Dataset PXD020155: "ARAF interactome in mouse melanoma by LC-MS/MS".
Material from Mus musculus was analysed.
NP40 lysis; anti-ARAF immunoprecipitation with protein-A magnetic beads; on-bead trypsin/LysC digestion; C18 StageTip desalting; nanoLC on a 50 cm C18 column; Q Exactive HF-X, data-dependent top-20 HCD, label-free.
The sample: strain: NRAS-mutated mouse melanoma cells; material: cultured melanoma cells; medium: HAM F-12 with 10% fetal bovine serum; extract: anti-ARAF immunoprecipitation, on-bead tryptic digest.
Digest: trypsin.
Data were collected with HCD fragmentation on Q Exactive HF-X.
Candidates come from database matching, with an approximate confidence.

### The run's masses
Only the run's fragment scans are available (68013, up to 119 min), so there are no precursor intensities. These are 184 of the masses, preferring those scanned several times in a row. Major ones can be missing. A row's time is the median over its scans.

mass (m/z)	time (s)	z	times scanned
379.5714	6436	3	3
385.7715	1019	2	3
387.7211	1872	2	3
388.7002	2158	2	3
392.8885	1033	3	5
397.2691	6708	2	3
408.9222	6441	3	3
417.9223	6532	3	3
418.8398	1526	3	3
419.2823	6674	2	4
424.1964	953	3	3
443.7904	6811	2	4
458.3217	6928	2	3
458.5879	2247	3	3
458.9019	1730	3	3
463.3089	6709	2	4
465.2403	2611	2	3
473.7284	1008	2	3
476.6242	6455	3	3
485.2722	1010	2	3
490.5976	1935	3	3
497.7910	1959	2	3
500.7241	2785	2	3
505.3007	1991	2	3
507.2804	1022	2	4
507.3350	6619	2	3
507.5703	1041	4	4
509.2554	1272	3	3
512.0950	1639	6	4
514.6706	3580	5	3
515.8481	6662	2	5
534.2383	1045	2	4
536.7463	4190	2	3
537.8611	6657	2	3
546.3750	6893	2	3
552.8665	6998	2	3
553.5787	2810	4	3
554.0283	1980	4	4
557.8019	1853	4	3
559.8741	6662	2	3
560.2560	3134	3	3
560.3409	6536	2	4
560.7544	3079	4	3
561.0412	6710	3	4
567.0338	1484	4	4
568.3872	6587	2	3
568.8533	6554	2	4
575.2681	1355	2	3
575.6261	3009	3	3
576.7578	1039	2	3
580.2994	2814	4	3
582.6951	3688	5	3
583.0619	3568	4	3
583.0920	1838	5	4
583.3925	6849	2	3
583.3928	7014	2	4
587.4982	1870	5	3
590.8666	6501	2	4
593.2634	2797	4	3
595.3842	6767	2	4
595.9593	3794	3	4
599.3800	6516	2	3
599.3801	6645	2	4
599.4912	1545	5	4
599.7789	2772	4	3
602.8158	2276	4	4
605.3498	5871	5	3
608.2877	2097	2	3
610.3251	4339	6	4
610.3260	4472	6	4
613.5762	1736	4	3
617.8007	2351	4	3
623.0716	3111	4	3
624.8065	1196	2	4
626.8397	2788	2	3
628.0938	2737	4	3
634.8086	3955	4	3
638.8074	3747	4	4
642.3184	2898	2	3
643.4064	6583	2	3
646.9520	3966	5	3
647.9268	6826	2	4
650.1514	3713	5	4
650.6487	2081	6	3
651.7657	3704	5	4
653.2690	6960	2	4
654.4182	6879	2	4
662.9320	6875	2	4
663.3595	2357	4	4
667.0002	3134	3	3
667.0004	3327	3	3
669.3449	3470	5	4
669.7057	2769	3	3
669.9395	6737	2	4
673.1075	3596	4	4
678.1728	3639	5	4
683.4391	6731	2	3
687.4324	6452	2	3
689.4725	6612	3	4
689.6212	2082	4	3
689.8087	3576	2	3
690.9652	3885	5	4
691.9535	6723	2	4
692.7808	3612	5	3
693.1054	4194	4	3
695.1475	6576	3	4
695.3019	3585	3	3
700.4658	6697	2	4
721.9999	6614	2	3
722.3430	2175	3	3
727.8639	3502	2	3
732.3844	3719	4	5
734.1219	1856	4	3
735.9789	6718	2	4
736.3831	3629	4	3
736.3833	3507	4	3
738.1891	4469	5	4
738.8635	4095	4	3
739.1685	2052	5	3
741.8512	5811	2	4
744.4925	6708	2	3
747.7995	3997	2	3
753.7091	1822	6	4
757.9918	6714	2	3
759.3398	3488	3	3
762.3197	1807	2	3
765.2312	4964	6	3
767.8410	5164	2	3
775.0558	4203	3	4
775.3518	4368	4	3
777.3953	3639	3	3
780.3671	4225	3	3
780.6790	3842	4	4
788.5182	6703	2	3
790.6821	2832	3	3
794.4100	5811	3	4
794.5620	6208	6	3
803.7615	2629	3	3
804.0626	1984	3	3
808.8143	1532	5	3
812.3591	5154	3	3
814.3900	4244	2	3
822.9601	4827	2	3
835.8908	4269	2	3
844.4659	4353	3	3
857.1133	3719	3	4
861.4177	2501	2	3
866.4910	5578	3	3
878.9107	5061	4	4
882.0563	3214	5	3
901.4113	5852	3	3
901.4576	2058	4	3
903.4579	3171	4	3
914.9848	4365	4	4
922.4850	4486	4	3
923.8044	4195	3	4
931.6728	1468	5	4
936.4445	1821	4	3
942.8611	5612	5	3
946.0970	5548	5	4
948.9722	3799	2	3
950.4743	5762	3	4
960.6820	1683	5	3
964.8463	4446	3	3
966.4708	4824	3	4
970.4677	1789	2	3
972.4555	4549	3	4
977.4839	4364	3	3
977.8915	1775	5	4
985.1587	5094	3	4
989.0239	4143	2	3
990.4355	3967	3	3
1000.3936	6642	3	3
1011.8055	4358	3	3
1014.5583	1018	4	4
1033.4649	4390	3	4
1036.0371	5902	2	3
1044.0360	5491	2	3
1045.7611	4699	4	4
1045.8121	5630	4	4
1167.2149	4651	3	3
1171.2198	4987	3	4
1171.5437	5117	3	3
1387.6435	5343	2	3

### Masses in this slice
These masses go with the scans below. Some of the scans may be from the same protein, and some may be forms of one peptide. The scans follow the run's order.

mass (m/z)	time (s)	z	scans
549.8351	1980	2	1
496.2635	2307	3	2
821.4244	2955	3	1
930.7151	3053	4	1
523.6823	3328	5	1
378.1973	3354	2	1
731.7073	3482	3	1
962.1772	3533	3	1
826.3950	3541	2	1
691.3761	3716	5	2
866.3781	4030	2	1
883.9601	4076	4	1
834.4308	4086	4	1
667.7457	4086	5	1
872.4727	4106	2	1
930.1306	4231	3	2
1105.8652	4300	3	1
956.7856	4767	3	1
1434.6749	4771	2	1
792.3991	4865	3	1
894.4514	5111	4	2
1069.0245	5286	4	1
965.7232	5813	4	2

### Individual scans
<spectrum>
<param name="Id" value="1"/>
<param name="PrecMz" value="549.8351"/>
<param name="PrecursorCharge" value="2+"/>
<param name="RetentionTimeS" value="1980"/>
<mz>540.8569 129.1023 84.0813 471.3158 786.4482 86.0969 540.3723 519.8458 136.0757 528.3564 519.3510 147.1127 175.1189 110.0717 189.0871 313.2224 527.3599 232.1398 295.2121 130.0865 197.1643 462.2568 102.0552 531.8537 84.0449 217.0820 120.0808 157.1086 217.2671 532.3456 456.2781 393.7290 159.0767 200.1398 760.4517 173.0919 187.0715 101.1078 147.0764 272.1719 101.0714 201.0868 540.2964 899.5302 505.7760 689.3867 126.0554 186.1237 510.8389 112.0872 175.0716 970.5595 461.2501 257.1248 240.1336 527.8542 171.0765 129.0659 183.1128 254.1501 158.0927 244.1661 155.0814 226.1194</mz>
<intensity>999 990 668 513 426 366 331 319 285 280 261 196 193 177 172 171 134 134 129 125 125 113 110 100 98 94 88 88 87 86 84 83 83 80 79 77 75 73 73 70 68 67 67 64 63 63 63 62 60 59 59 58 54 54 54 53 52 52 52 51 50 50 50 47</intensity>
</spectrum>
Interpretation: KALPSASLVGR
Match probability: 0.99
Peak labels:
y1 175.12
y2 232.14
y7 689.39
y8 786.45
y8++ 393.73
y9 899.53
y10 970.56
b2 200.14
b3 313.22
y1-H2O 157.11
y1-NH3 158.09
b2-NH3 183.11
b3-H2O 295.21
a1 101.11
immonium K-NH3 84.08
immonium L/I 86.10
immonium R-NH3 112.09

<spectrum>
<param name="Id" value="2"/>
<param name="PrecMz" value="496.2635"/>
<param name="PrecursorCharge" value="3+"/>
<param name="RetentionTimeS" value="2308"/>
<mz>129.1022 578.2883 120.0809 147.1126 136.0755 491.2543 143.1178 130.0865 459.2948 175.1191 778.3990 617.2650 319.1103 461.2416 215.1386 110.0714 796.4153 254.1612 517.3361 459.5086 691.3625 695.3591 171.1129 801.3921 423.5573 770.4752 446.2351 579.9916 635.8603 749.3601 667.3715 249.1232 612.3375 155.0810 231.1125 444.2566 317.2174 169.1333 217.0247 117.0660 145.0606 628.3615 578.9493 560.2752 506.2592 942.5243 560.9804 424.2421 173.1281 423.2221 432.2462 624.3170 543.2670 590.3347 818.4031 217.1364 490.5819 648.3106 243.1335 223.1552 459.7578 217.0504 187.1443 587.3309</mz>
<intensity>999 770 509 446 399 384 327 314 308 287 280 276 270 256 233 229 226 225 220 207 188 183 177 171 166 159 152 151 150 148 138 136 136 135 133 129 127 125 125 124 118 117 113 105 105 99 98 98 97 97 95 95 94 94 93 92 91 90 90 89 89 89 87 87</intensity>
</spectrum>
Interpretation: RPWPSATLSGTSAR
Match probability: 0.99
Peak labels:
y1 175.12
y5 491.25
y6 578.29
y7 691.36
b2 254.16
b5 624.32
b6 695.36
b7 796.42
y6-H2O 560.28
b3-NH3 423.22
b7-H2O 778.40
b13-NH3++ 648.31
precursor-NH3+++ 490.58

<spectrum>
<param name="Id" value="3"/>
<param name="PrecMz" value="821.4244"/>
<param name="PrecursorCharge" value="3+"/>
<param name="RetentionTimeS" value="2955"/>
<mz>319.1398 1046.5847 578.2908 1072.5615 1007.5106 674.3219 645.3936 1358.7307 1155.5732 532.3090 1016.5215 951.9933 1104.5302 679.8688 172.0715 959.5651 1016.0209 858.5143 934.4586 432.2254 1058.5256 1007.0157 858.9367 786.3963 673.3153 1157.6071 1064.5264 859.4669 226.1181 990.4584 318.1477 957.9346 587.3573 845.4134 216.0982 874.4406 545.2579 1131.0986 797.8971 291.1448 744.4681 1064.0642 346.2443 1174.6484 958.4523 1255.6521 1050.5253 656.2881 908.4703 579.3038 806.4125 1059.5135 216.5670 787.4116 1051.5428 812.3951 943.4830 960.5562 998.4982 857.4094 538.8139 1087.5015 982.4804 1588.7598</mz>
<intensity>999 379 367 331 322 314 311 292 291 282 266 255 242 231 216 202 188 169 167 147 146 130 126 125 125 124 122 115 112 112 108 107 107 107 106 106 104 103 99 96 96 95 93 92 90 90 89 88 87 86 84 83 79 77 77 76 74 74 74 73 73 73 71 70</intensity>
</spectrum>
Interpretation: NGFIQSVKDDPSQSTNVLGEAKK
Match probability: 0.75
Not ruled out: anything else - 0.25
Peak labels:
y3 346.24
y5 532.31
y6 645.39
y7 744.47
y8 858.51
y9 959.57
y10 1046.58
y11 1174.65
y13 1358.73
y13++ 679.87
y16++ 858.94
y17++ 908.47
y18++ 951.99
y19++ 1016.02
y20++ 1072.56
b2 172.07
b3 319.14
b4 432.23
b10 1104.53
y11-NH3 1157.61
y11-NH3++ 579.30
y18-NH3++ 943.48
y19-H2O++ 1007.02
y19-NH3++ 1007.51
y20-NH3++ 1064.06
b10-NH3 1087.50
a3 291.14
internal QS 216.10
y19++ isotope 1016.52

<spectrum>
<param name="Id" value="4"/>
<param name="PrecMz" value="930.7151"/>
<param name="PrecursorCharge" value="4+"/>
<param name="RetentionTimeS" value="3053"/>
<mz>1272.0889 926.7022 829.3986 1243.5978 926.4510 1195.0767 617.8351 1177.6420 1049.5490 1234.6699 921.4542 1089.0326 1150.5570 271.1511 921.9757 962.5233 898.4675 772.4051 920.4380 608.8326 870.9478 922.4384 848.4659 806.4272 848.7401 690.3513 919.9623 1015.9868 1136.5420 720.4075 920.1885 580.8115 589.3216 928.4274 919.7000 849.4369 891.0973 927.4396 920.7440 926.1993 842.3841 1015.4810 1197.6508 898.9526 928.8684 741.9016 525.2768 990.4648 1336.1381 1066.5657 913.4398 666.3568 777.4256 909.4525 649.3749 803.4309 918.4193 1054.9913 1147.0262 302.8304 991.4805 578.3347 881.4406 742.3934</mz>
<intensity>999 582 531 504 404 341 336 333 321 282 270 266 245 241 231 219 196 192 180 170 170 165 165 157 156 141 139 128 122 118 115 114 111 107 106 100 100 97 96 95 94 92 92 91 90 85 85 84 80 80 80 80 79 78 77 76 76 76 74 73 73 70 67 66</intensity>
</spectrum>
Interpretation: NRPPLAAGANSKGPPDFSSDEEREPTPVLGSGASVGR
Match probability: 0.99
Peak labels:
y8 690.35
y9 803.43
y13 1197.65
y15++ 741.90
y16++ 806.43
y17++ 870.95
y20++ 1015.48
y21++ 1089.03
y23++ 1195.08
y24++ 1243.60
y24+++ 829.40
y25++ 1272.09
y26++ 1336.14
y26+++ 891.10
y35+++ 1150.56
b2 271.15
b5 578.33
b6 649.37
b7 720.41
b8 777.43
b9 848.47
b10 962.52
b11 1049.55
b11++ 525.28
b12 1177.64
b12++ 589.32
b13 1234.67
b13++ 617.84
b14++ 666.36
b16++ 772.41
b20++ 990.46
b21++ 1054.99
y18-NH3++ 919.96
b12-NH3++ 580.81
b13-H2O++ 608.83
precursor-H2O++++ 926.20
precursor-NH3++++ 926.45
precursor-NH3++++ isotope 926.70
y20++ isotope 1015.99

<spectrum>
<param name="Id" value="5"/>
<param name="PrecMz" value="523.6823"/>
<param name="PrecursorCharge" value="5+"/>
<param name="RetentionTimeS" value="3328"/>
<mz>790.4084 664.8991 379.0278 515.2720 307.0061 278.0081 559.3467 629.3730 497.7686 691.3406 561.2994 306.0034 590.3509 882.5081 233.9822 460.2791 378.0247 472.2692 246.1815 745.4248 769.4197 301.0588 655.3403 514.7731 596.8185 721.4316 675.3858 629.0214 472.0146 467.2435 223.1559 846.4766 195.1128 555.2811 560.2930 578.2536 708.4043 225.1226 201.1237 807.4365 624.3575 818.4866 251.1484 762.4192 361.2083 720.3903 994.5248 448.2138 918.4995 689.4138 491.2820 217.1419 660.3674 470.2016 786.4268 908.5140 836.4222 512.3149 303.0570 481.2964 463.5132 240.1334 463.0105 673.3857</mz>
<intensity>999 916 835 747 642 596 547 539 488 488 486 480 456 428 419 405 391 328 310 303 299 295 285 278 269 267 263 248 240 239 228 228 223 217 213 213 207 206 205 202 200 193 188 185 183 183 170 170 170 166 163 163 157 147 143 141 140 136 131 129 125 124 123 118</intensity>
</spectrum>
Interpretation: HILKPGTTESGALSLDPSHIGDLQK
Match probability: 0.90
Peak labels:
y6 673.39
y9 994.52
y9++ 497.77
y10++ 555.28
y12++ 655.34
b2 251.15
b11++ 561.30
b12++ 596.82
b6-NH3 629.37
a2 223.16

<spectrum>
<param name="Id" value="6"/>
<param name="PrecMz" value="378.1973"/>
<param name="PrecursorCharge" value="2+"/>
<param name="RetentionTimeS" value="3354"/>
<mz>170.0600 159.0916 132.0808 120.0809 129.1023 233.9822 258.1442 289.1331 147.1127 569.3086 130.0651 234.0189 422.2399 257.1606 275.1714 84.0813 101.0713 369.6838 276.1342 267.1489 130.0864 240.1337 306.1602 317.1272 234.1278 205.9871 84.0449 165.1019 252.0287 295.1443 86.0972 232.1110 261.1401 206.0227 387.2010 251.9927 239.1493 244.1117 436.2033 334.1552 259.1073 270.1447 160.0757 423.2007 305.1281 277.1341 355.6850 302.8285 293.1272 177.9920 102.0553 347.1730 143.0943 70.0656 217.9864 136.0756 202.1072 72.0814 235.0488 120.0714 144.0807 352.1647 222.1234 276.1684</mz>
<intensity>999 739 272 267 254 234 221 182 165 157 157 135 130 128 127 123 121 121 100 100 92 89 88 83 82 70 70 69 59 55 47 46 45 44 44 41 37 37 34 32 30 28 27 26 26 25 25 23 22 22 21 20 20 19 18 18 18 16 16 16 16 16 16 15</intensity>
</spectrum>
Interpretation: no reliable match

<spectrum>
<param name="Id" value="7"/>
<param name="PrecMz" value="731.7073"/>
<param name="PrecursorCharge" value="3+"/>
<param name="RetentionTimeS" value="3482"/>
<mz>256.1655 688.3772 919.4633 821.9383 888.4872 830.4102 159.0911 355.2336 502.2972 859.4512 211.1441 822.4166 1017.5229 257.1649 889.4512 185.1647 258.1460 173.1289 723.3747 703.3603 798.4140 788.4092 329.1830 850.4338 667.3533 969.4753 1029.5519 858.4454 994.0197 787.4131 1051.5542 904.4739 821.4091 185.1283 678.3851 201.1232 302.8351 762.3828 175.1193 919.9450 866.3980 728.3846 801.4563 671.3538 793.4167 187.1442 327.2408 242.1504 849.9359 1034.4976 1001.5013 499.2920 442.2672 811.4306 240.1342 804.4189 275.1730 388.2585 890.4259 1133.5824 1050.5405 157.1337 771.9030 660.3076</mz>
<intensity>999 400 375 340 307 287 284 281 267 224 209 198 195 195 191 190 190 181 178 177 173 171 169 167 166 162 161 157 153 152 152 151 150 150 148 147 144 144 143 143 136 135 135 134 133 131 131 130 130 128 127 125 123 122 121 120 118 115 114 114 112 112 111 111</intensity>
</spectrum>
Interpretation: AAIVYH(+15.99)TKEM(+15.99)ESIWNLQK
Match probability: 0.50
Not ruled out: anything else - 0.50
Peak labels:
y2 275.17
y3 388.26
y4 502.30
y5 688.38
y6 801.46
y7 888.49
y8 1017.52
y14++ 919.95
y15++ 969.48
b3 256.17
b4 355.23
b6 671.35
b9 1029.55
y2-NH3 258.15
a4 327.24
immonium W 159.09

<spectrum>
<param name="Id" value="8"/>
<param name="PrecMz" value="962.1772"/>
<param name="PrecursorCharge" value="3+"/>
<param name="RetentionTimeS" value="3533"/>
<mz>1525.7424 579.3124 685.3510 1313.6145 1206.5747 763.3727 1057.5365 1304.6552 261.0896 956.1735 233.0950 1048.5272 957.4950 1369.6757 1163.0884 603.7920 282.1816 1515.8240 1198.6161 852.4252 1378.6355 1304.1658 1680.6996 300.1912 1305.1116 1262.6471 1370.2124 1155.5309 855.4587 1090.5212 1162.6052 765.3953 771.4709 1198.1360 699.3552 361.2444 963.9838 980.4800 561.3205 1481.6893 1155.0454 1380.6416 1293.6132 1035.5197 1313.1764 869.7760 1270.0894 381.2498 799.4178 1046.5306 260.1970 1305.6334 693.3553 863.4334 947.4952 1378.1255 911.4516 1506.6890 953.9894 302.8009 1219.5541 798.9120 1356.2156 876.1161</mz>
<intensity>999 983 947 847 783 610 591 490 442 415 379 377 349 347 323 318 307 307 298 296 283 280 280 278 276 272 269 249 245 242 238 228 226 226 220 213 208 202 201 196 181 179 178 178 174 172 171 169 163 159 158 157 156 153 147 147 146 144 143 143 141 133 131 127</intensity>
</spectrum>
Interpretation: RVETSQHFRIDGAVISESTPIAETIK
Match probability: 0.90
Peak labels:
y2 260.20
y3 361.24
y5 561.32
y7 771.47
y15 1515.82
b11++ 685.35
b14++ 798.91
b15++ 855.46
b19++ 1057.54
b21++ 1162.61
b22++ 1198.14
b23++ 1262.65
b24++ 1313.18
y11-H2O++ 579.31
y25-NH3++ 1356.22
b19-H2O++ 1048.53
b24-H2O++ 1304.17
b24-NH3++ 1304.66
precursor-H2O+++ 956.17
internal PIA 282.18
internal VIS 300.19
b14++ isotope 799.42
Apparently also in the isolation window: MESTEENEDRLATSSPEQSWPSTFK (3+), giving b2 261.09, y6 765.40, y7 852.43, y8 980.48, y10 1206.57, y11 1293.61, y12 1380.64, y13 1481.69, b15 1680.70

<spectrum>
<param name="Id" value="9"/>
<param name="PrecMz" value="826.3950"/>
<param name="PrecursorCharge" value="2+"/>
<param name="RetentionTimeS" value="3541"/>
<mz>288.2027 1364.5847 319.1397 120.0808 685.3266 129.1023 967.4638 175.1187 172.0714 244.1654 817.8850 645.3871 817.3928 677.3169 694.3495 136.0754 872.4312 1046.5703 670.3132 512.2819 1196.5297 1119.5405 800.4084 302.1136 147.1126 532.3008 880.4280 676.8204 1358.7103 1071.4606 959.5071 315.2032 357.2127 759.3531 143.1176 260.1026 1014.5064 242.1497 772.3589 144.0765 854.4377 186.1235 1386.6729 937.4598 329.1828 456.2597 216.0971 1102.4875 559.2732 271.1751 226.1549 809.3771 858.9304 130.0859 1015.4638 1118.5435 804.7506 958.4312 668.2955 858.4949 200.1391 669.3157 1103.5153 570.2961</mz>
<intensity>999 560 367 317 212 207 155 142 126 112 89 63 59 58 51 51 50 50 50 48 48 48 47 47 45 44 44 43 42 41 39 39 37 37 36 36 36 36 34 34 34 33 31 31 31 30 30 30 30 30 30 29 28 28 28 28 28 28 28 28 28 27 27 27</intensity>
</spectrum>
Interpretation: GLERNDSWGSFDLR
Match probability: 0.99
Peak labels:
y1 175.12
y2 288.20
y6 694.35
y7 880.43
y8 967.46
y10 1196.53
y11++ 676.82
b4 456.26
b5 570.30
b6 685.33
b7 772.36
b8 958.43
b9 1015.46
b10 1102.49
b12 1364.58
y2-NH3 271.18
y6-NH3 677.32
b6-NH3 668.30
a2 143.12
precursor-H2O++ 817.39
precursor-NH3++ 817.89
immonium F 120.08

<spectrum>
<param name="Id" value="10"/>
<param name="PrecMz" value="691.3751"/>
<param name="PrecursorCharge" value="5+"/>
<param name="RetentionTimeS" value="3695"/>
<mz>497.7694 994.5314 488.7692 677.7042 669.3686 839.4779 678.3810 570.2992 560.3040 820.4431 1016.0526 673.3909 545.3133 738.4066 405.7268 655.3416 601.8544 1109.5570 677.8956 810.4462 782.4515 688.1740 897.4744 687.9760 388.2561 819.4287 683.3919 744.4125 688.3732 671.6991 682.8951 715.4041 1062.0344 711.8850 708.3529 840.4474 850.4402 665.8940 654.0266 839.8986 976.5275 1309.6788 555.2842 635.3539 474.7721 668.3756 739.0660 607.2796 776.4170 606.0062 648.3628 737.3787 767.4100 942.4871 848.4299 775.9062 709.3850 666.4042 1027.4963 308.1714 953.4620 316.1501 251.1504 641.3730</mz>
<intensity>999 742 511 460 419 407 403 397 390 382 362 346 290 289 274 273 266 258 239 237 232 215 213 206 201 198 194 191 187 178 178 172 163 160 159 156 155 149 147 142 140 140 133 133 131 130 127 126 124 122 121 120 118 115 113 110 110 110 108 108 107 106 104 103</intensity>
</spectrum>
Compared with scan 5, the neutral mass is about 838.46 Da heavier. Recurring here: that scan's y6, y9, y9++, y10++ and y12++. Moved by the same mass, divided by the ion's charge: scan 5's b12++ to 1016.05 (b20++ here).
Interpretation: RTSPQVLGHILKPGTTESGALSLDPSHIGDLQK
Match probability: 0.99
Peak labels:
y3 388.26
y5 560.30
y6 673.39
y7 810.45
y7++ 405.73
y8 897.47
y9 994.53
y9++ 497.77
y10 1109.56
y10++ 555.28
y12 1309.68
y12++ 655.34
y13++ 711.89
y15++ 775.91
y16++ 819.43
y21++ 1062.03
y21+++ 708.35
b5 570.30
b6 669.37
b7 782.45
b8 839.48
b9 976.53
b9++ 488.77
b10++ 545.31
b11++ 601.85
b12++ 665.89
b17+++ 606.01
b19+++ 654.03
b20++ 1016.05
b20+++ 677.70
b21+++ 715.40
b22+++ 744.41
b24+++ 820.44
a6 641.37
precursor-NH3^5 687.98
internal HI 251.15
internal LGH 308.17
internal SLD 316.15
internal PSHIGD 607.28
precursor-NH3^5 isotope 688.17
precursor-NH3^5 2nd isotope 688.37

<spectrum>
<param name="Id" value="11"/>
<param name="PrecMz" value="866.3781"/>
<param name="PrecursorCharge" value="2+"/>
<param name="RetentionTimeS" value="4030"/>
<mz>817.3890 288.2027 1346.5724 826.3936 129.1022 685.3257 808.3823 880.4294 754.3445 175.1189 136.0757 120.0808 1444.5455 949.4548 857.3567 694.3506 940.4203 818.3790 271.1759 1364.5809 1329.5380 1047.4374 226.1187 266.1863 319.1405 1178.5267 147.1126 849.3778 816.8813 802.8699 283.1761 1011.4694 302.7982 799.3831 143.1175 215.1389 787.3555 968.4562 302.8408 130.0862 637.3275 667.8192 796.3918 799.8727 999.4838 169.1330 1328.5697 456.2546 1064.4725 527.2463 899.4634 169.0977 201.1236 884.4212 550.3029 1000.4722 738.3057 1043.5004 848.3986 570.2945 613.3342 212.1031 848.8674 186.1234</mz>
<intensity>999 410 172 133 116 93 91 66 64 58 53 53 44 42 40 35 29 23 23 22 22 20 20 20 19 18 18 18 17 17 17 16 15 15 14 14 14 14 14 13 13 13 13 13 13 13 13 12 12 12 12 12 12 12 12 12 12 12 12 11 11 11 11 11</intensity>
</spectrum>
Compared with scan 9, this peptide measures about 79.97 Da heavier. Shared peaks include that scan's b4, b5, b6, y1, y2, y6 and y7. Shifted by that mass: that scan's b12 to 1444.55, y8 to 1047.44.
Interpretation: GLERNDS(+79.97)WGSFDLR
Match probability: 0.99
Peak labels:
y1 175.12
y2 288.20
y4 550.30
y5 637.33
y6 694.35
y7 880.43
y8 1047.44
b4 456.25
b5 570.29
b6 685.33
b11 1329.54
b12 1444.55
y2-NH3 271.18
y8-H3PO4 949.45
y9-H3PO4 1064.47
y10-H3PO4 1178.53
y11-H3PO4++ 667.82
b7-H3PO4 754.34
b8-H3PO4 940.42
b12-H3PO4 1346.57
a2 143.12
precursor-H3PO4++ 817.39
precursor-H2O++ 857.36
immonium F 120.08

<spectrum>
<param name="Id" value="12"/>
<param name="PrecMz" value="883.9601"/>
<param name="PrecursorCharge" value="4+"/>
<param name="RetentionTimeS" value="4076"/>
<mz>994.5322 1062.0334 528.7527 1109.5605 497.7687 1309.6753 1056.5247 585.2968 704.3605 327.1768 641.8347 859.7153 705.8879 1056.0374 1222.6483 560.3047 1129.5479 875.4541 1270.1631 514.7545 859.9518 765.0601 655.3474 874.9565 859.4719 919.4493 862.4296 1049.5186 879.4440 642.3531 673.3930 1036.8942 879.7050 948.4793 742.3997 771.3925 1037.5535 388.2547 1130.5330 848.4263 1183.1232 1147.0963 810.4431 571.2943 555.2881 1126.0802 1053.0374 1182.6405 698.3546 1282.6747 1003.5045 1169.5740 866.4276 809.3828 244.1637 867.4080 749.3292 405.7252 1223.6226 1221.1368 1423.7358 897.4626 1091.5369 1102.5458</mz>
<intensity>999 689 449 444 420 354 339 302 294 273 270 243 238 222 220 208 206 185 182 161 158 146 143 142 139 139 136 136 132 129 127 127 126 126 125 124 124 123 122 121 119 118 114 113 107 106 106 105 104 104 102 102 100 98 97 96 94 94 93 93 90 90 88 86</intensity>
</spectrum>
Against scan 10, this peptide measures about 79.97 Da heavier. The peaks in common include scan 10's y8, y9, y9++, y10, y10++, y12, y12++ and y21++. Shifted by that mass, divided by the ion's charge: scan 10's b6 to 749.33, b7 to 862.43, b8 to 919.45, b9++ to 528.75, b10++ to 585.30.
Interpretation: RTS(+79.97)PQVLGHILKPGTTESGALSLDPSHIGDLQK
Match probability: 0.90
Not ruled out: RT(+79.97)SPQVLGHILKPGTTESGALSLDPSHIGDLQK - 0.10
Positional isomers that this scan does not fully resolve.
Peak labels for the leading candidate:
y3 388.25
y5 560.30
y6 673.39
y7 810.44
y7++ 405.73
y8 897.46
y9 994.53
y9++ 497.77
y10 1109.56
y10++ 555.29
y11 1222.65
y12 1309.68
y12++ 655.35
y21++ 1062.03
y22++ 1126.08
y23++ 1182.64
y30+++ 1036.89
b6 749.33
b7 862.43
b8 919.45
b9++ 528.75
b10 1169.57
b10++ 585.30
b11 1282.67
b11++ 641.83
b12++ 705.89
b17++ 948.48
b20++ 1056.04
b20+++ 704.36
b24++ 1270.16
b25+++ 879.44
y10-H2O 1091.54
y21-H2O++ 1053.04
b3-H3PO4 327.18
b16-H2O++ 874.96
b16-NH3++ 875.45
b22-H2O++ 1147.10
b24-H3PO4++ 1221.14
precursor-H3PO4++++ 859.47
precursor-NH3++++ 879.71
precursor-H3PO4++++ isotope 859.72

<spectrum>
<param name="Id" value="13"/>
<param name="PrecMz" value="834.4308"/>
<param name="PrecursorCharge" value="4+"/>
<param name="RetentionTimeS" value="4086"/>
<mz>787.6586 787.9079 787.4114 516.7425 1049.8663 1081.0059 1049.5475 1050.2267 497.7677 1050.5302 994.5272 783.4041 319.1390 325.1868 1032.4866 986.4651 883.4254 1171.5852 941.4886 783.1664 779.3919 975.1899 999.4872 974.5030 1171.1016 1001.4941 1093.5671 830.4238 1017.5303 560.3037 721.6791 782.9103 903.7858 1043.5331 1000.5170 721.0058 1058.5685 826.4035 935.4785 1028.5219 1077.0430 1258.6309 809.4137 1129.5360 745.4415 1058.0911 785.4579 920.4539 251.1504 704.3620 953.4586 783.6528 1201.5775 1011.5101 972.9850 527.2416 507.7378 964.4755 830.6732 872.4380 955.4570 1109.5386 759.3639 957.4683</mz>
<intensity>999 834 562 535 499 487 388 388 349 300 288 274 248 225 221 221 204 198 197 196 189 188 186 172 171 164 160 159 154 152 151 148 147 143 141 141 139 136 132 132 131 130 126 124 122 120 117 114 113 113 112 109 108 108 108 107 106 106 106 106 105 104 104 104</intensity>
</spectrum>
Interpretation: TSPQVLGHILKPGTTESGALSLDPSHIGDLQK with a calcium ion in place of two protons (+37.947 Da); the site is not settled
Match probability: 0.40
Not ruled out: anything else - 0.60
Peak labels:
y5 560.30
y9 994.53
y9++ 497.77
y18++ 953.46
y20++ 1032.49
y21++ 1081.01
y21+++ 721.01
y23++ 1201.58
y26+++ 903.79
y27+++ 941.49
y28+++ 974.50
y30+++ 1049.55
y30++++ 787.41
b23++ 1171.10
internal PQV 325.19
y30++++ isotope 787.66
y30++++ 2nd isotope 787.91

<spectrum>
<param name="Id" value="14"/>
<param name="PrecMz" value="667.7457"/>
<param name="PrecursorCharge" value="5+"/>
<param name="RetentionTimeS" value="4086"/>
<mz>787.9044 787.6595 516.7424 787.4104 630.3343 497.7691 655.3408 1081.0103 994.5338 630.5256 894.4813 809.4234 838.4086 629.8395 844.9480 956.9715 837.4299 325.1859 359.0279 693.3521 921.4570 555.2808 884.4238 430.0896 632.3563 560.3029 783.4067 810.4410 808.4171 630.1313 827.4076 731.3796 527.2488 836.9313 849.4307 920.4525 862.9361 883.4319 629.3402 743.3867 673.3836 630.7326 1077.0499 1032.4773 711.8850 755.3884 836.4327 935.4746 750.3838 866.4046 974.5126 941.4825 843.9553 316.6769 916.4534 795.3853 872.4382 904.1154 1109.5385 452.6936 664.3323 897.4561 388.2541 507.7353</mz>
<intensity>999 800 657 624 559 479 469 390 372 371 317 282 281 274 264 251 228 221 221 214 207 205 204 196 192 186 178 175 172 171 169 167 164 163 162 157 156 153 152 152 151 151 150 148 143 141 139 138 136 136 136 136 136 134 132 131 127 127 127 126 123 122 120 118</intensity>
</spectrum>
Interpretation: TSPQVLGHILKPGTTESGALSLDPSHIGDLQK plus a calcium ion in place of two protons (+37.947 Da), site not determined
Match probability: 0.40
Not ruled out: anything else - 0.60
Peak labels:
y3 388.25
y5 560.30
y6 673.38
y7 810.44
y9 994.53
y9++ 497.77
y10 1109.54
y10++ 555.28
y12++ 655.34
y13++ 711.89
y20++ 1032.48
y21++ 1081.01
y27+++ 941.48
y28+++ 974.51
y30^5 630.13
b16++ 849.43
b18++ 921.46
b19++ 956.97
b17-NH3++ 884.42
precursor-NH3^5 664.33
internal PQV 325.19
y30^5 isotope 630.33

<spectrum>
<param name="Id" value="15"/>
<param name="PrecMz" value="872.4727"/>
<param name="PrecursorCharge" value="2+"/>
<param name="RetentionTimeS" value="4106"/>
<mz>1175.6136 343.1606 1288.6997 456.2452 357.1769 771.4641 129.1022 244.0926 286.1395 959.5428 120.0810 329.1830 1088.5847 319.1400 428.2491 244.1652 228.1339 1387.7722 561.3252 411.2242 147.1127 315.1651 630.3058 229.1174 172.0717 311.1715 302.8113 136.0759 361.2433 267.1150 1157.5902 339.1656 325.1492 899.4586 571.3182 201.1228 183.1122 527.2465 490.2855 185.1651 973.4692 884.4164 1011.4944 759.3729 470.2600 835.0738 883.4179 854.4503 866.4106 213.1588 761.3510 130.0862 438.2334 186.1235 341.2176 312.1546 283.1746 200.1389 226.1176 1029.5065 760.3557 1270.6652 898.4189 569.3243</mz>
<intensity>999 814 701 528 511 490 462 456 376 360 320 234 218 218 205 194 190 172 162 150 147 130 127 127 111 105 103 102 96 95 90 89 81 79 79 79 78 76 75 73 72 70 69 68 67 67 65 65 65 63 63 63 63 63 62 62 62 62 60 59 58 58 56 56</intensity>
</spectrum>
Compared with scan 8, this peptide measures about 1140.58 Da lighter. Recurring here: scan 8's y3, y5 and y7.
Interpretation: IDGAVISESTPIAETIK
Match probability: 0.99
Peak labels:
y1 147.11
y3 361.24
y4 490.29
y5 561.33
y7 771.46
y9 959.54
y10 1088.58
y11 1175.61
y12 1288.70
y13 1387.77
b2 229.12
b3 286.14
b4 357.18
b5 456.25
b6 569.32
b10 973.47
y1-H2O 129.10
y1-NH3 130.09
y8-NH3++ 428.25
y11-H2O 1157.59
b4-H2O 339.17
b5-H2O 438.23
a2 201.12
a4 329.18
internal VI-CO 185.17
internal VI 213.16
internal GAV 228.13
internal DGA 244.09
internal GAVI 341.22
internal DGAV 343.16
internal PIAE 411.22

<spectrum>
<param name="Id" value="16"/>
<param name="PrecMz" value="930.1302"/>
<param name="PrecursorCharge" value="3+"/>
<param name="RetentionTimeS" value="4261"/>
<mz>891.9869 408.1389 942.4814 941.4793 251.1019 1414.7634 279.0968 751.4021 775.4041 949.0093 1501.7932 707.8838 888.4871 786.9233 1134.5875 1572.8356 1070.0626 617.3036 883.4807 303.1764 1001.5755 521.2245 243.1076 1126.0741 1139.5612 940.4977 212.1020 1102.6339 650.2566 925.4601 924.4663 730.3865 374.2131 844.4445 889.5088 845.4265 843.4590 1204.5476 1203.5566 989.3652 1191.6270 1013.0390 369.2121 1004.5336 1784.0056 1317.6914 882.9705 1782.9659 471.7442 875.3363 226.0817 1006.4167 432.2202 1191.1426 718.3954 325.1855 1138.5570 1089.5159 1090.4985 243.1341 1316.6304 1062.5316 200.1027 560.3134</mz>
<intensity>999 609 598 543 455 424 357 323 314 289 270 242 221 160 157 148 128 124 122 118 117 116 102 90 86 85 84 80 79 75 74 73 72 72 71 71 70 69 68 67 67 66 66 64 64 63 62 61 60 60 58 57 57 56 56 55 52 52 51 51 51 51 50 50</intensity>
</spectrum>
Interpretation: DYEIENQNPLASPTNTLLGSAKEQR
Match probability: 0.99
Peak labels:
y2 303.18
y3 432.22
y4 560.31
y7 775.40
y8 888.49
y9 1001.58
y10 1102.63
y13 1414.76
y13++ 707.88
y14 1501.79
y14++ 751.40
y15 1572.84
y15++ 786.92
y16++ 843.46
y17 1782.97
y17++ 891.99
y18++ 949.01
y19++ 1013.04
y20++ 1070.06
y21++ 1134.59
b2 279.10
b3 408.14
b4 521.22
b8 1006.42
y17-NH3++ 883.48
y18-NH3++ 940.50
y19-NH3++ 1004.53
y21-NH3++ 1126.07
b7-NH3 875.34
a2 251.10
internal NP 212.10
internal NQ 243.11
internal EI 243.13
internal NPL 325.19
internal PLAS 369.21

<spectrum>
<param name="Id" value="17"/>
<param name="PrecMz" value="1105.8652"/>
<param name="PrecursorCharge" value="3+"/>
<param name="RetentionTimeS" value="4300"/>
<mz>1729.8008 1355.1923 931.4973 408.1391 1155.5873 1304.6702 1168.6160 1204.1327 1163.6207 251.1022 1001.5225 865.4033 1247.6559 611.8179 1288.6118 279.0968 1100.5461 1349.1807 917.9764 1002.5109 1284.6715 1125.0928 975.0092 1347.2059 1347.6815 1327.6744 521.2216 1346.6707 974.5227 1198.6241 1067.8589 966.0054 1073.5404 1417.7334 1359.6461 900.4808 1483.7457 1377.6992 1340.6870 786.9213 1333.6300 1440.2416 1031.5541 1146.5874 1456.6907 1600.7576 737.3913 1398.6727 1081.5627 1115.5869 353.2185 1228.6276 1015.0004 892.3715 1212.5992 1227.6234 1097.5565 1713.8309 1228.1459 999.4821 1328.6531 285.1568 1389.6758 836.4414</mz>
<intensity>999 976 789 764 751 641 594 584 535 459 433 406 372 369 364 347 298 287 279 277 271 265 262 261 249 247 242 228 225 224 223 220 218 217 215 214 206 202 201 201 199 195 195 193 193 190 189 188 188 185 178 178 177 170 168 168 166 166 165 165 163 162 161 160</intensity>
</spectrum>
Relative to scan 16, the neutral mass is about 527.20 Da heavier. The peaks in common include scan 16's b2, b3 and b4. Shifted by that mass, divided by the ion's charge: that scan's y14++ to 1015.00 (y17++ here), y17++ to 1155.59 (y20++ here), y18++ to 1212.60 (y21++ here).
Interpretation: DYEIENQNPLAS(+79.97)PTNTLLGSAKEQRYQR
Match probability: 0.90
Peak labels:
y10++ 611.82
y16++ 931.50
y17++ 1015.00
y20++ 1155.59
y21++ 1212.60
y27++ 1600.76
b2 279.10
b3 408.14
b4 521.22
b7 892.37
y17-H3PO4++ 966.01
y18-H3PO4++ 1001.52
y20-H2O++ 1146.59
y21-H3PO4++ 1163.62
y22-H3PO4++ 1227.62
y23-H3PO4++ 1284.67
y24-H3PO4++ 1349.18
y24-NH3++ 1389.68
a2 251.10

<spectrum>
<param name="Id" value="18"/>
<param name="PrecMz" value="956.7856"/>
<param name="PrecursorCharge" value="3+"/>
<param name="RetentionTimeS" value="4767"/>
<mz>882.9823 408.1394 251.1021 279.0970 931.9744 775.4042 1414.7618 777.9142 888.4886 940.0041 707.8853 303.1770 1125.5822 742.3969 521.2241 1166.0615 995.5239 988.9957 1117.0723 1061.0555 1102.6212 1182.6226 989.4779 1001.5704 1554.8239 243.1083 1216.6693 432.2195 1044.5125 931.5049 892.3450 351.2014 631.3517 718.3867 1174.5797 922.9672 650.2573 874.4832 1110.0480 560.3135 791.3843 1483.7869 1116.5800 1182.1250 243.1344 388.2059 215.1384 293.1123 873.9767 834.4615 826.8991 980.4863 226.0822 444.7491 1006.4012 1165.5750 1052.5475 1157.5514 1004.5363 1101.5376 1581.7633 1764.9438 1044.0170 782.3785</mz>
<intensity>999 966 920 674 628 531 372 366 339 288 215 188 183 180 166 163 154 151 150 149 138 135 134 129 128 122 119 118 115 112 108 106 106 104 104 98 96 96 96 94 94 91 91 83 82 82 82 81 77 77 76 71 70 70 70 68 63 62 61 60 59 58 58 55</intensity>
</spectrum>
Compared with scan 16, the neutral mass is about 79.97 Da heavier. The peaks in common include scan 16's y3, y4, y7, y8, y9, y10, y13 and y13++. Shifted by that mass, divided by the ion's charge: scan 16's y14 to 1581.76, y14++ to 791.38, y15++ to 826.90, y17++ to 931.97, y18++ to 989.00.
Interpretation: DYEIENQNPLAS(+79.97)PTNTLLGSAKEQR
Match probability: 0.99
Peak labels:
y2 303.18
y3 432.22
y4 560.31
y5 631.35
y6 718.39
y7 775.40
y7++ 388.21
y8 888.49
y8++ 444.75
y9 1001.57
y10 1102.62
y11 1216.67
y13 1414.76
y13++ 707.89
y14 1581.76
y14++ 791.38
y15++ 826.90
y17++ 931.97
y18++ 989.00
y20++ 1110.05
b2 279.10
b3 408.14
b4 521.22
b8 1006.40
y14-H3PO4 1483.79
y14-H3PO4++ 742.40
y14-H2O++ 782.38
y15-H3PO4 1554.82
y15-H3PO4++ 777.91
y16-H3PO4++ 834.46
y17-H3PO4 1764.94
y17-H3PO4++ 882.98
y17-H2O++ 922.97
y18-H3PO4++ 940.00
y18-NH3++ 980.49
y19-H2O++ 1044.02
y19-NH3++ 1044.51
y20-H3PO4++ 1061.06
y20-NH3++ 1101.54
y21-H3PO4++ 1125.58
y21-NH3++ 1166.06
y22-H3PO4++ 1182.13
a2 251.10
internal TL 215.14
internal NQ 243.11
internal EI 243.13
internal YE 293.11
y22-H3PO4++ isotope 1182.62

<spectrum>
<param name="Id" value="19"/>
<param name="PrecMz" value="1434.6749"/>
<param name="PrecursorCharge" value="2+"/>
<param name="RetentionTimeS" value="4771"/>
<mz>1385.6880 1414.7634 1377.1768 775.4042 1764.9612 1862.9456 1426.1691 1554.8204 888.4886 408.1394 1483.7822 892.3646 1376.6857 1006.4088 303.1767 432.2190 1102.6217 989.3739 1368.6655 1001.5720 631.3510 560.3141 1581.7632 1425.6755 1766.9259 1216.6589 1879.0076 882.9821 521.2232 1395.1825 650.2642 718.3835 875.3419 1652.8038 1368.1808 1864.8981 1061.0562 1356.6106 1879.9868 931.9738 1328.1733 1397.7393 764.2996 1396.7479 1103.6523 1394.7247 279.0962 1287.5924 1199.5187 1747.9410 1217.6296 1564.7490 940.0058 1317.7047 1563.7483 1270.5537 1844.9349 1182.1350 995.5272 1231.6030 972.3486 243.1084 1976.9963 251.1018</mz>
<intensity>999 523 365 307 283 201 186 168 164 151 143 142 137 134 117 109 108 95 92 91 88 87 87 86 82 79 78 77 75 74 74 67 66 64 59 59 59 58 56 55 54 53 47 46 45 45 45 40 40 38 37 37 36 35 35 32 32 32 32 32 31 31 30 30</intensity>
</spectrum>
The same neutral mass as scan 18, at another charge and at about the same time. Recurring here: that scan's y7, y8, y9, y10, y11, y13, y14 and y17++.
Interpretation: DYEIENQNPLAS(+79.97)PTNTLLGSAKEQR
Match probability: 0.99
Peak labels:
y2 303.18
y3 432.22
y4 560.31
y5 631.35
y6 718.38
y7 775.40
y8 888.49
y9 1001.57
y10 1102.62
y11 1216.66
y12 1317.70
y13 1414.76
y14 1581.76
y15 1652.80
y17 1862.95
y17++ 931.97
y18 1977.00
b2 279.10
b3 408.14
b4 521.22
b5 650.26
b6 764.30
b7 892.36
b8 1006.41
b11 1287.59
y13-H2O 1396.75
y13-NH3 1397.74
y14-H3PO4 1483.78
y14-H2O 1563.75
y14-NH3 1564.75
y15-H3PO4 1554.82
y17-H3PO4 1764.96
y17-H2O 1844.93
y17-H3PO4++ 882.98
y18-H3PO4 1879.01
y18-H3PO4++ 940.01
y20-H3PO4++ 1061.06
y24-H3PO4++ 1328.17
b7-NH3 875.34
b8-NH3 989.37
b10-NH3 1199.52
b11-NH3 1270.55
b12-H3PO4 1356.61
a2 251.10
precursor-H3PO4++ 1385.69
precursor-H2O++ 1425.68
precursor-NH3++ 1426.17
internal NQ 243.11

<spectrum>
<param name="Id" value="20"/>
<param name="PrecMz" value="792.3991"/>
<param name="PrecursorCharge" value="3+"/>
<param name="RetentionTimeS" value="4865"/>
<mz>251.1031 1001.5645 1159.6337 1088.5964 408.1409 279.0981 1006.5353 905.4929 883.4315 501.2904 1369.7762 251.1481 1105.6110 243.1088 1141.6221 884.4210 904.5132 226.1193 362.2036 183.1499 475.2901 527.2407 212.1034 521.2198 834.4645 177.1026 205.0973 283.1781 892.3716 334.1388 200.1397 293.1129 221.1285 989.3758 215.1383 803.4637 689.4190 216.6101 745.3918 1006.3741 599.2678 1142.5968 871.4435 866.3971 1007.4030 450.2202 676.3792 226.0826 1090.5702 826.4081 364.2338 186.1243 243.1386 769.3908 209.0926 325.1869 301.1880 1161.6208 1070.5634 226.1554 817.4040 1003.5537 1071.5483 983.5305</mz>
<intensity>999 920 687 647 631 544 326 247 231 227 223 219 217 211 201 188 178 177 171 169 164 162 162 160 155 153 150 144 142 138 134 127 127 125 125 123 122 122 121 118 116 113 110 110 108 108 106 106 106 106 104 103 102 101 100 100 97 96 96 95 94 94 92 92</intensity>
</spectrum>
Against scan 16, this peptide measures about 413.19 Da lighter. Recurring here: scan 16's b2, b3 and b4. Shifted by that mass, divided by the ion's charge: that scan's y7 to 362.20 (y4 here), y8 to 475.29 (y5 here), y13 to 1001.56 (y10 here), y13++ to 501.29 (y10++ here), y14 to 1088.60 (y11 here).
Interpretation: DYEIENQNPLASPTNTLLGSAK
Match probability: 0.99
Peak labels:
y4 362.20
y5 475.29
y7 689.42
y8 803.46
y9 904.51
y10 1001.56
y10++ 501.29
y11 1088.60
y12 1159.63
y14 1369.78
b2 279.10
b3 408.14
b4 521.22
b7 892.37
y2-H2O 200.14
y12-H2O 1141.62
y12-NH3 1142.60
y14-H2O++ 676.38
a2 251.10
internal NP 212.10
internal TL 215.14
internal NQ 243.11
internal YE 293.11
internal NPL 325.19

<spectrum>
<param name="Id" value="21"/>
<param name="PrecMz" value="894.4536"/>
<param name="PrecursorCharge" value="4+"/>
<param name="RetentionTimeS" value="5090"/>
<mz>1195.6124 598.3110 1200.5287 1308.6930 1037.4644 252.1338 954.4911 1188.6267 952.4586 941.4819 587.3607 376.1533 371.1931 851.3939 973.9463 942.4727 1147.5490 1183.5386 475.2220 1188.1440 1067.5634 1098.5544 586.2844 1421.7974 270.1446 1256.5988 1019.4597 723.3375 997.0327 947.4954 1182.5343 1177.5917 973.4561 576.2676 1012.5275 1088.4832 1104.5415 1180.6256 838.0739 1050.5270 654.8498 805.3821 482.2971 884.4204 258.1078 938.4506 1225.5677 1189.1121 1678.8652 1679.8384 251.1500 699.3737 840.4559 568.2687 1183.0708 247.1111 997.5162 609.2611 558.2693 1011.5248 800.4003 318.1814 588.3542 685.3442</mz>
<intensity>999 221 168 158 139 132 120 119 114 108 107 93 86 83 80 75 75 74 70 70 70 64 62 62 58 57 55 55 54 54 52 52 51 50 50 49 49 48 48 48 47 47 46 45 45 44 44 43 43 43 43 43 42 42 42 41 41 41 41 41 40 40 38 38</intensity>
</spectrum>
Interpretation: VM(+15.99)EVTFQGEYPATLVSQGAEIIPSGTEHPVFPK
Match probability: 0.99
Peak labels:
y5 587.36
y8 954.49
y9 1011.52
y10 1098.55
y11 1195.61
y11++ 598.31
y12 1308.69
y12++ 654.85
y13 1421.80
y16 1678.87
y18++ 947.50
y19++ 997.03
y23++ 1188.14
b2 247.11
b3 376.15
b4 475.22
b5 576.27
b6 723.34
b7 851.39
b9 1037.46
b10 1200.53
y11-H2O 1177.59
b5-H2O 558.27
b9-CH4SO 973.46
b9-H2O 1019.46
b10-H2O 1182.53
internal PAT-H2O 252.13
internal GAE 258.11
internal PAT 270.14
internal GAEI 371.19
internal PATLV 482.30
internal PSGTEH 609.26
y9 isotope 1012.53
b10-H2O isotope 1183.54

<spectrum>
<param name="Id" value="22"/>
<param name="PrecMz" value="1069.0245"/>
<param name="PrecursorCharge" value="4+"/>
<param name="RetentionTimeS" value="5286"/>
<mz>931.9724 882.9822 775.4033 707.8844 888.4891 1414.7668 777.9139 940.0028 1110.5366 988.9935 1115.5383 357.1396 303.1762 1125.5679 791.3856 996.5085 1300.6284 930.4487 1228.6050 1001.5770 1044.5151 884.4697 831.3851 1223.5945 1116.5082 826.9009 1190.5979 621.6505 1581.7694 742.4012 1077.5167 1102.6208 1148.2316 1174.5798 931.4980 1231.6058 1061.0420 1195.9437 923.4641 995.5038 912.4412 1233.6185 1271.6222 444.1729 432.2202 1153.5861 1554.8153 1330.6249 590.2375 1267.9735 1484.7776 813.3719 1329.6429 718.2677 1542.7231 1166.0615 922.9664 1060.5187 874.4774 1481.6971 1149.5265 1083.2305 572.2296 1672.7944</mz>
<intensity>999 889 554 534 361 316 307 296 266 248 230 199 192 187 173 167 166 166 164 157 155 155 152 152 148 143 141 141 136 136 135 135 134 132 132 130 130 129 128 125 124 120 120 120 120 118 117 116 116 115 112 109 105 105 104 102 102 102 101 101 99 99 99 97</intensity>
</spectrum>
Relative to scan 19, this peptide measures about 1404.73 Da heavier. The peaks in common include that scan's y3, y7, y8, y9, y10, y13, y14 and y17++.
Interpretation: ADTSSQGALVFLSKDYEIENQNPLAS(+79.97)PTNTLLGSAKEQR
Match probability: 0.90
Peak labels:
y2 303.18
y3 432.22
y7 775.40
y8 888.49
y9 1001.58
y10 1102.62
y13 1414.77
y13++ 707.88
y14 1581.77
y14++ 791.39
y15++ 826.90
y17++ 931.97
y17+++ 621.65
y18++ 988.99
y21++ 1174.58
y30+++ 1148.23
y33+++ 1228.61
b6 590.24
b9 831.39
b10 930.45
b11 1077.52
b12 1190.60
y14-H3PO4++ 742.40
y15-H3PO4 1554.82
y15-H3PO4++ 777.91
y17-H3PO4++ 882.98
y17-H2O++ 922.97
y17-NH3++ 923.46
y18-H3PO4++ 940.00
y20-H3PO4++ 1061.04
y21-H3PO4++ 1125.57
y21-NH3++ 1166.06
b4-H2O 357.14
b5-H2O 444.17
b6-H2O 572.23
b9-H2O 813.37
b10-H2O 912.44
precursor-H3PO4++++ 1044.52

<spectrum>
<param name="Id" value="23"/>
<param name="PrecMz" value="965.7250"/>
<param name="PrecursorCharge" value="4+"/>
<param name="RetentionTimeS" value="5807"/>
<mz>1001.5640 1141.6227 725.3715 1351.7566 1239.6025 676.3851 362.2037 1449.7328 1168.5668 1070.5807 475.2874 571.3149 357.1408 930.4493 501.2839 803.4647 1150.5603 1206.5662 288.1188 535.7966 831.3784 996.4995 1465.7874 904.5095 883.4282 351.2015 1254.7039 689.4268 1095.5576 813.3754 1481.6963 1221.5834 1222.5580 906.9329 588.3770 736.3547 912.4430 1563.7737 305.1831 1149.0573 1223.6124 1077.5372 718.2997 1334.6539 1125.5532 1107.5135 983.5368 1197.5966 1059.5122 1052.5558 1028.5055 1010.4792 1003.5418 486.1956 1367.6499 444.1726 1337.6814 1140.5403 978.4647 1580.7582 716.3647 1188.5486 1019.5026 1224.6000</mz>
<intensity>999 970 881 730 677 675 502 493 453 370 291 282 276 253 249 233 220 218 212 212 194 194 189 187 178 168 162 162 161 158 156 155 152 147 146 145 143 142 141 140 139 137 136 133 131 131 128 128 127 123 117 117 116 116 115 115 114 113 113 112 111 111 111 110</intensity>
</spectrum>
Compared with scan 22, this peptide measures about 413.20 Da lighter. Shared peaks include that scan's b9, b10 and b11. Moved by the same mass: that scan's y7 to 362.20 (y4 here), y8 to 475.29 (y5 here), y9 to 588.38 (y6 here), y10 to 689.43 (y7 here), y13 to 1001.56 (y10 here).
Interpretation: ADTSSQGALVFLSKDYEIENQNPLAS(+79.97)PTNTLLGSAK
Match probability: 0.99
Peak labels:
y3 305.18
y4 362.20
y5 475.29
y6 588.38
y7 689.43
y8 803.46
y9 904.51
y10 1001.56
y10++ 501.28
y11 1168.57
y12 1239.60
y14 1449.73
y14++ 725.37
y15 1563.77
b3 288.12
b8 718.30
b9 831.38
b10 930.45
b11 1077.54
b17++ 906.93
b21++ 1149.06
y10-H2O 983.54
y11-H3PO4 1070.58
y11-H2O 1150.56
y11-H3PO4++ 535.80
y12-H3PO4 1141.62
y12-H2O 1221.58
y12-NH3 1222.56
y12-H3PO4++ 571.31
y13-H3PO4 1254.70
y13-H2O 1334.65
y14-H3PO4 1351.76
y14-H3PO4++ 676.39
y14-H2O++ 716.36
y15-H3PO4 1465.79
b4-H2O 357.14
b5-H2O 444.17
b9-H2O 813.38
b10-H2O 912.44
b11-H2O 1059.51
b19-NH3++ 1019.50
b21-NH3++ 1140.54
internal ENQN 486.20

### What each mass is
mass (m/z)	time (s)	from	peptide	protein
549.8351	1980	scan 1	KALPSASLVGR	Dido1
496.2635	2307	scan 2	RPWPSATLSGTSAR	Dido1
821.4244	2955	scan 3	NGFIQSVKDDPSQSTNVLGEAKK (uncertain)	-
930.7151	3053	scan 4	NRPPLAAGANSKGPPDFSSDEEREPTPVLGSGASVGR	Tmpo
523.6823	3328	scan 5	HILKPGTTESGALSLDPSHIGDLQK	Nufip2
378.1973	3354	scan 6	unlabelled	-
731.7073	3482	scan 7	AAIVYH(+15.99)TKEM(+15.99)ESIWNLQK (uncertain)	Nufip2, if the peptide is right
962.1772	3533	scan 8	RVETSQHFRIDGAVISESTPIAETIK	Tmpo
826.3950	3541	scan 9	GLERNDSWGSFDLR	Nufip2
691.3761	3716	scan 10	RTSPQVLGHILKPGTTESGALSLDPSHIGDLQK	Nufip2
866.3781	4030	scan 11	GLERNDS(+79.97)WGSFDLR	Nufip2
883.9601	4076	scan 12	RTS(+79.97)PQVLGHILKPGTTESGALSLDPSHIGDLQK (site uncertain)	Nufip2
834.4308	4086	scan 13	TSPQVLGHILKPGTTESGALSLDPSHIGDLQK plus a calcium ion in place of two protons (+37.947 Da), site not determined (only a guess)	Nufip2, if the peptide is right
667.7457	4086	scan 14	TSPQVLGHILKPGTTESGALSLDPSHIGDLQK plus a calcium ion in place of two protons (+37.947 Da), site not determined (only a guess)	Nufip2, if the peptide is right
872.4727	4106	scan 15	IDGAVISESTPIAETIK	Tmpo
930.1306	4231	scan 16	DYEIENQNPLASPTNTLLGSAKEQR	Nufip2
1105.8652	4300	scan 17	DYEIENQNPLAS(+79.97)PTNTLLGSAKEQRYQR	Nufip2
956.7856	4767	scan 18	DYEIENQNPLAS(+79.97)PTNTLLGSAKEQR	Nufip2
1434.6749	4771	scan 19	DYEIENQNPLAS(+79.97)PTNTLLGSAKEQR	Nufip2
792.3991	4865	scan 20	DYEIENQNPLASPTNTLLGSAK	Nufip2
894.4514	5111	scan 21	VM(+15.99)EVTFQGEYPATLVSQGAEIIPSGTEHPVFPK	Nufip2
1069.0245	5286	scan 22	ADTSSQGALVFLSKDYEIENQNPLAS(+79.97)PTNTLLGSAKEQR	Nufip2
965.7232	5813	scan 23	ADTSSQGALVFLSKDYEIENQNPLAS(+79.97)PTNTLLGSAK	Nufip2

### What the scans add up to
- Scans 1 and 2: 2 peptides of Death-inducer obliterator 1 (Dido1, Q8C9B9). These scans cover residues 549-559 and 598-611 of its 2256 residues.
- Scans 4, 8 and 15: 3 peptides of Lamina-associated polypeptide 2, isoforms beta/delta/epsilon/gamma (Tmpo, Q61029). These scans cover residues 49-85 and 260-285 of its 452 residues.
- Scans 5, 9, 10, 11, 12, 16, 17, 18, 19, 20, 21, 22 and 23: 9 peptides of FMR1-interacting protein NUFIP2 (Nufip2, Q5F2E7). These scans cover residues 529-561 and 568-656 of its 692 residues. Scans 7, 13 and 14 may belong here too.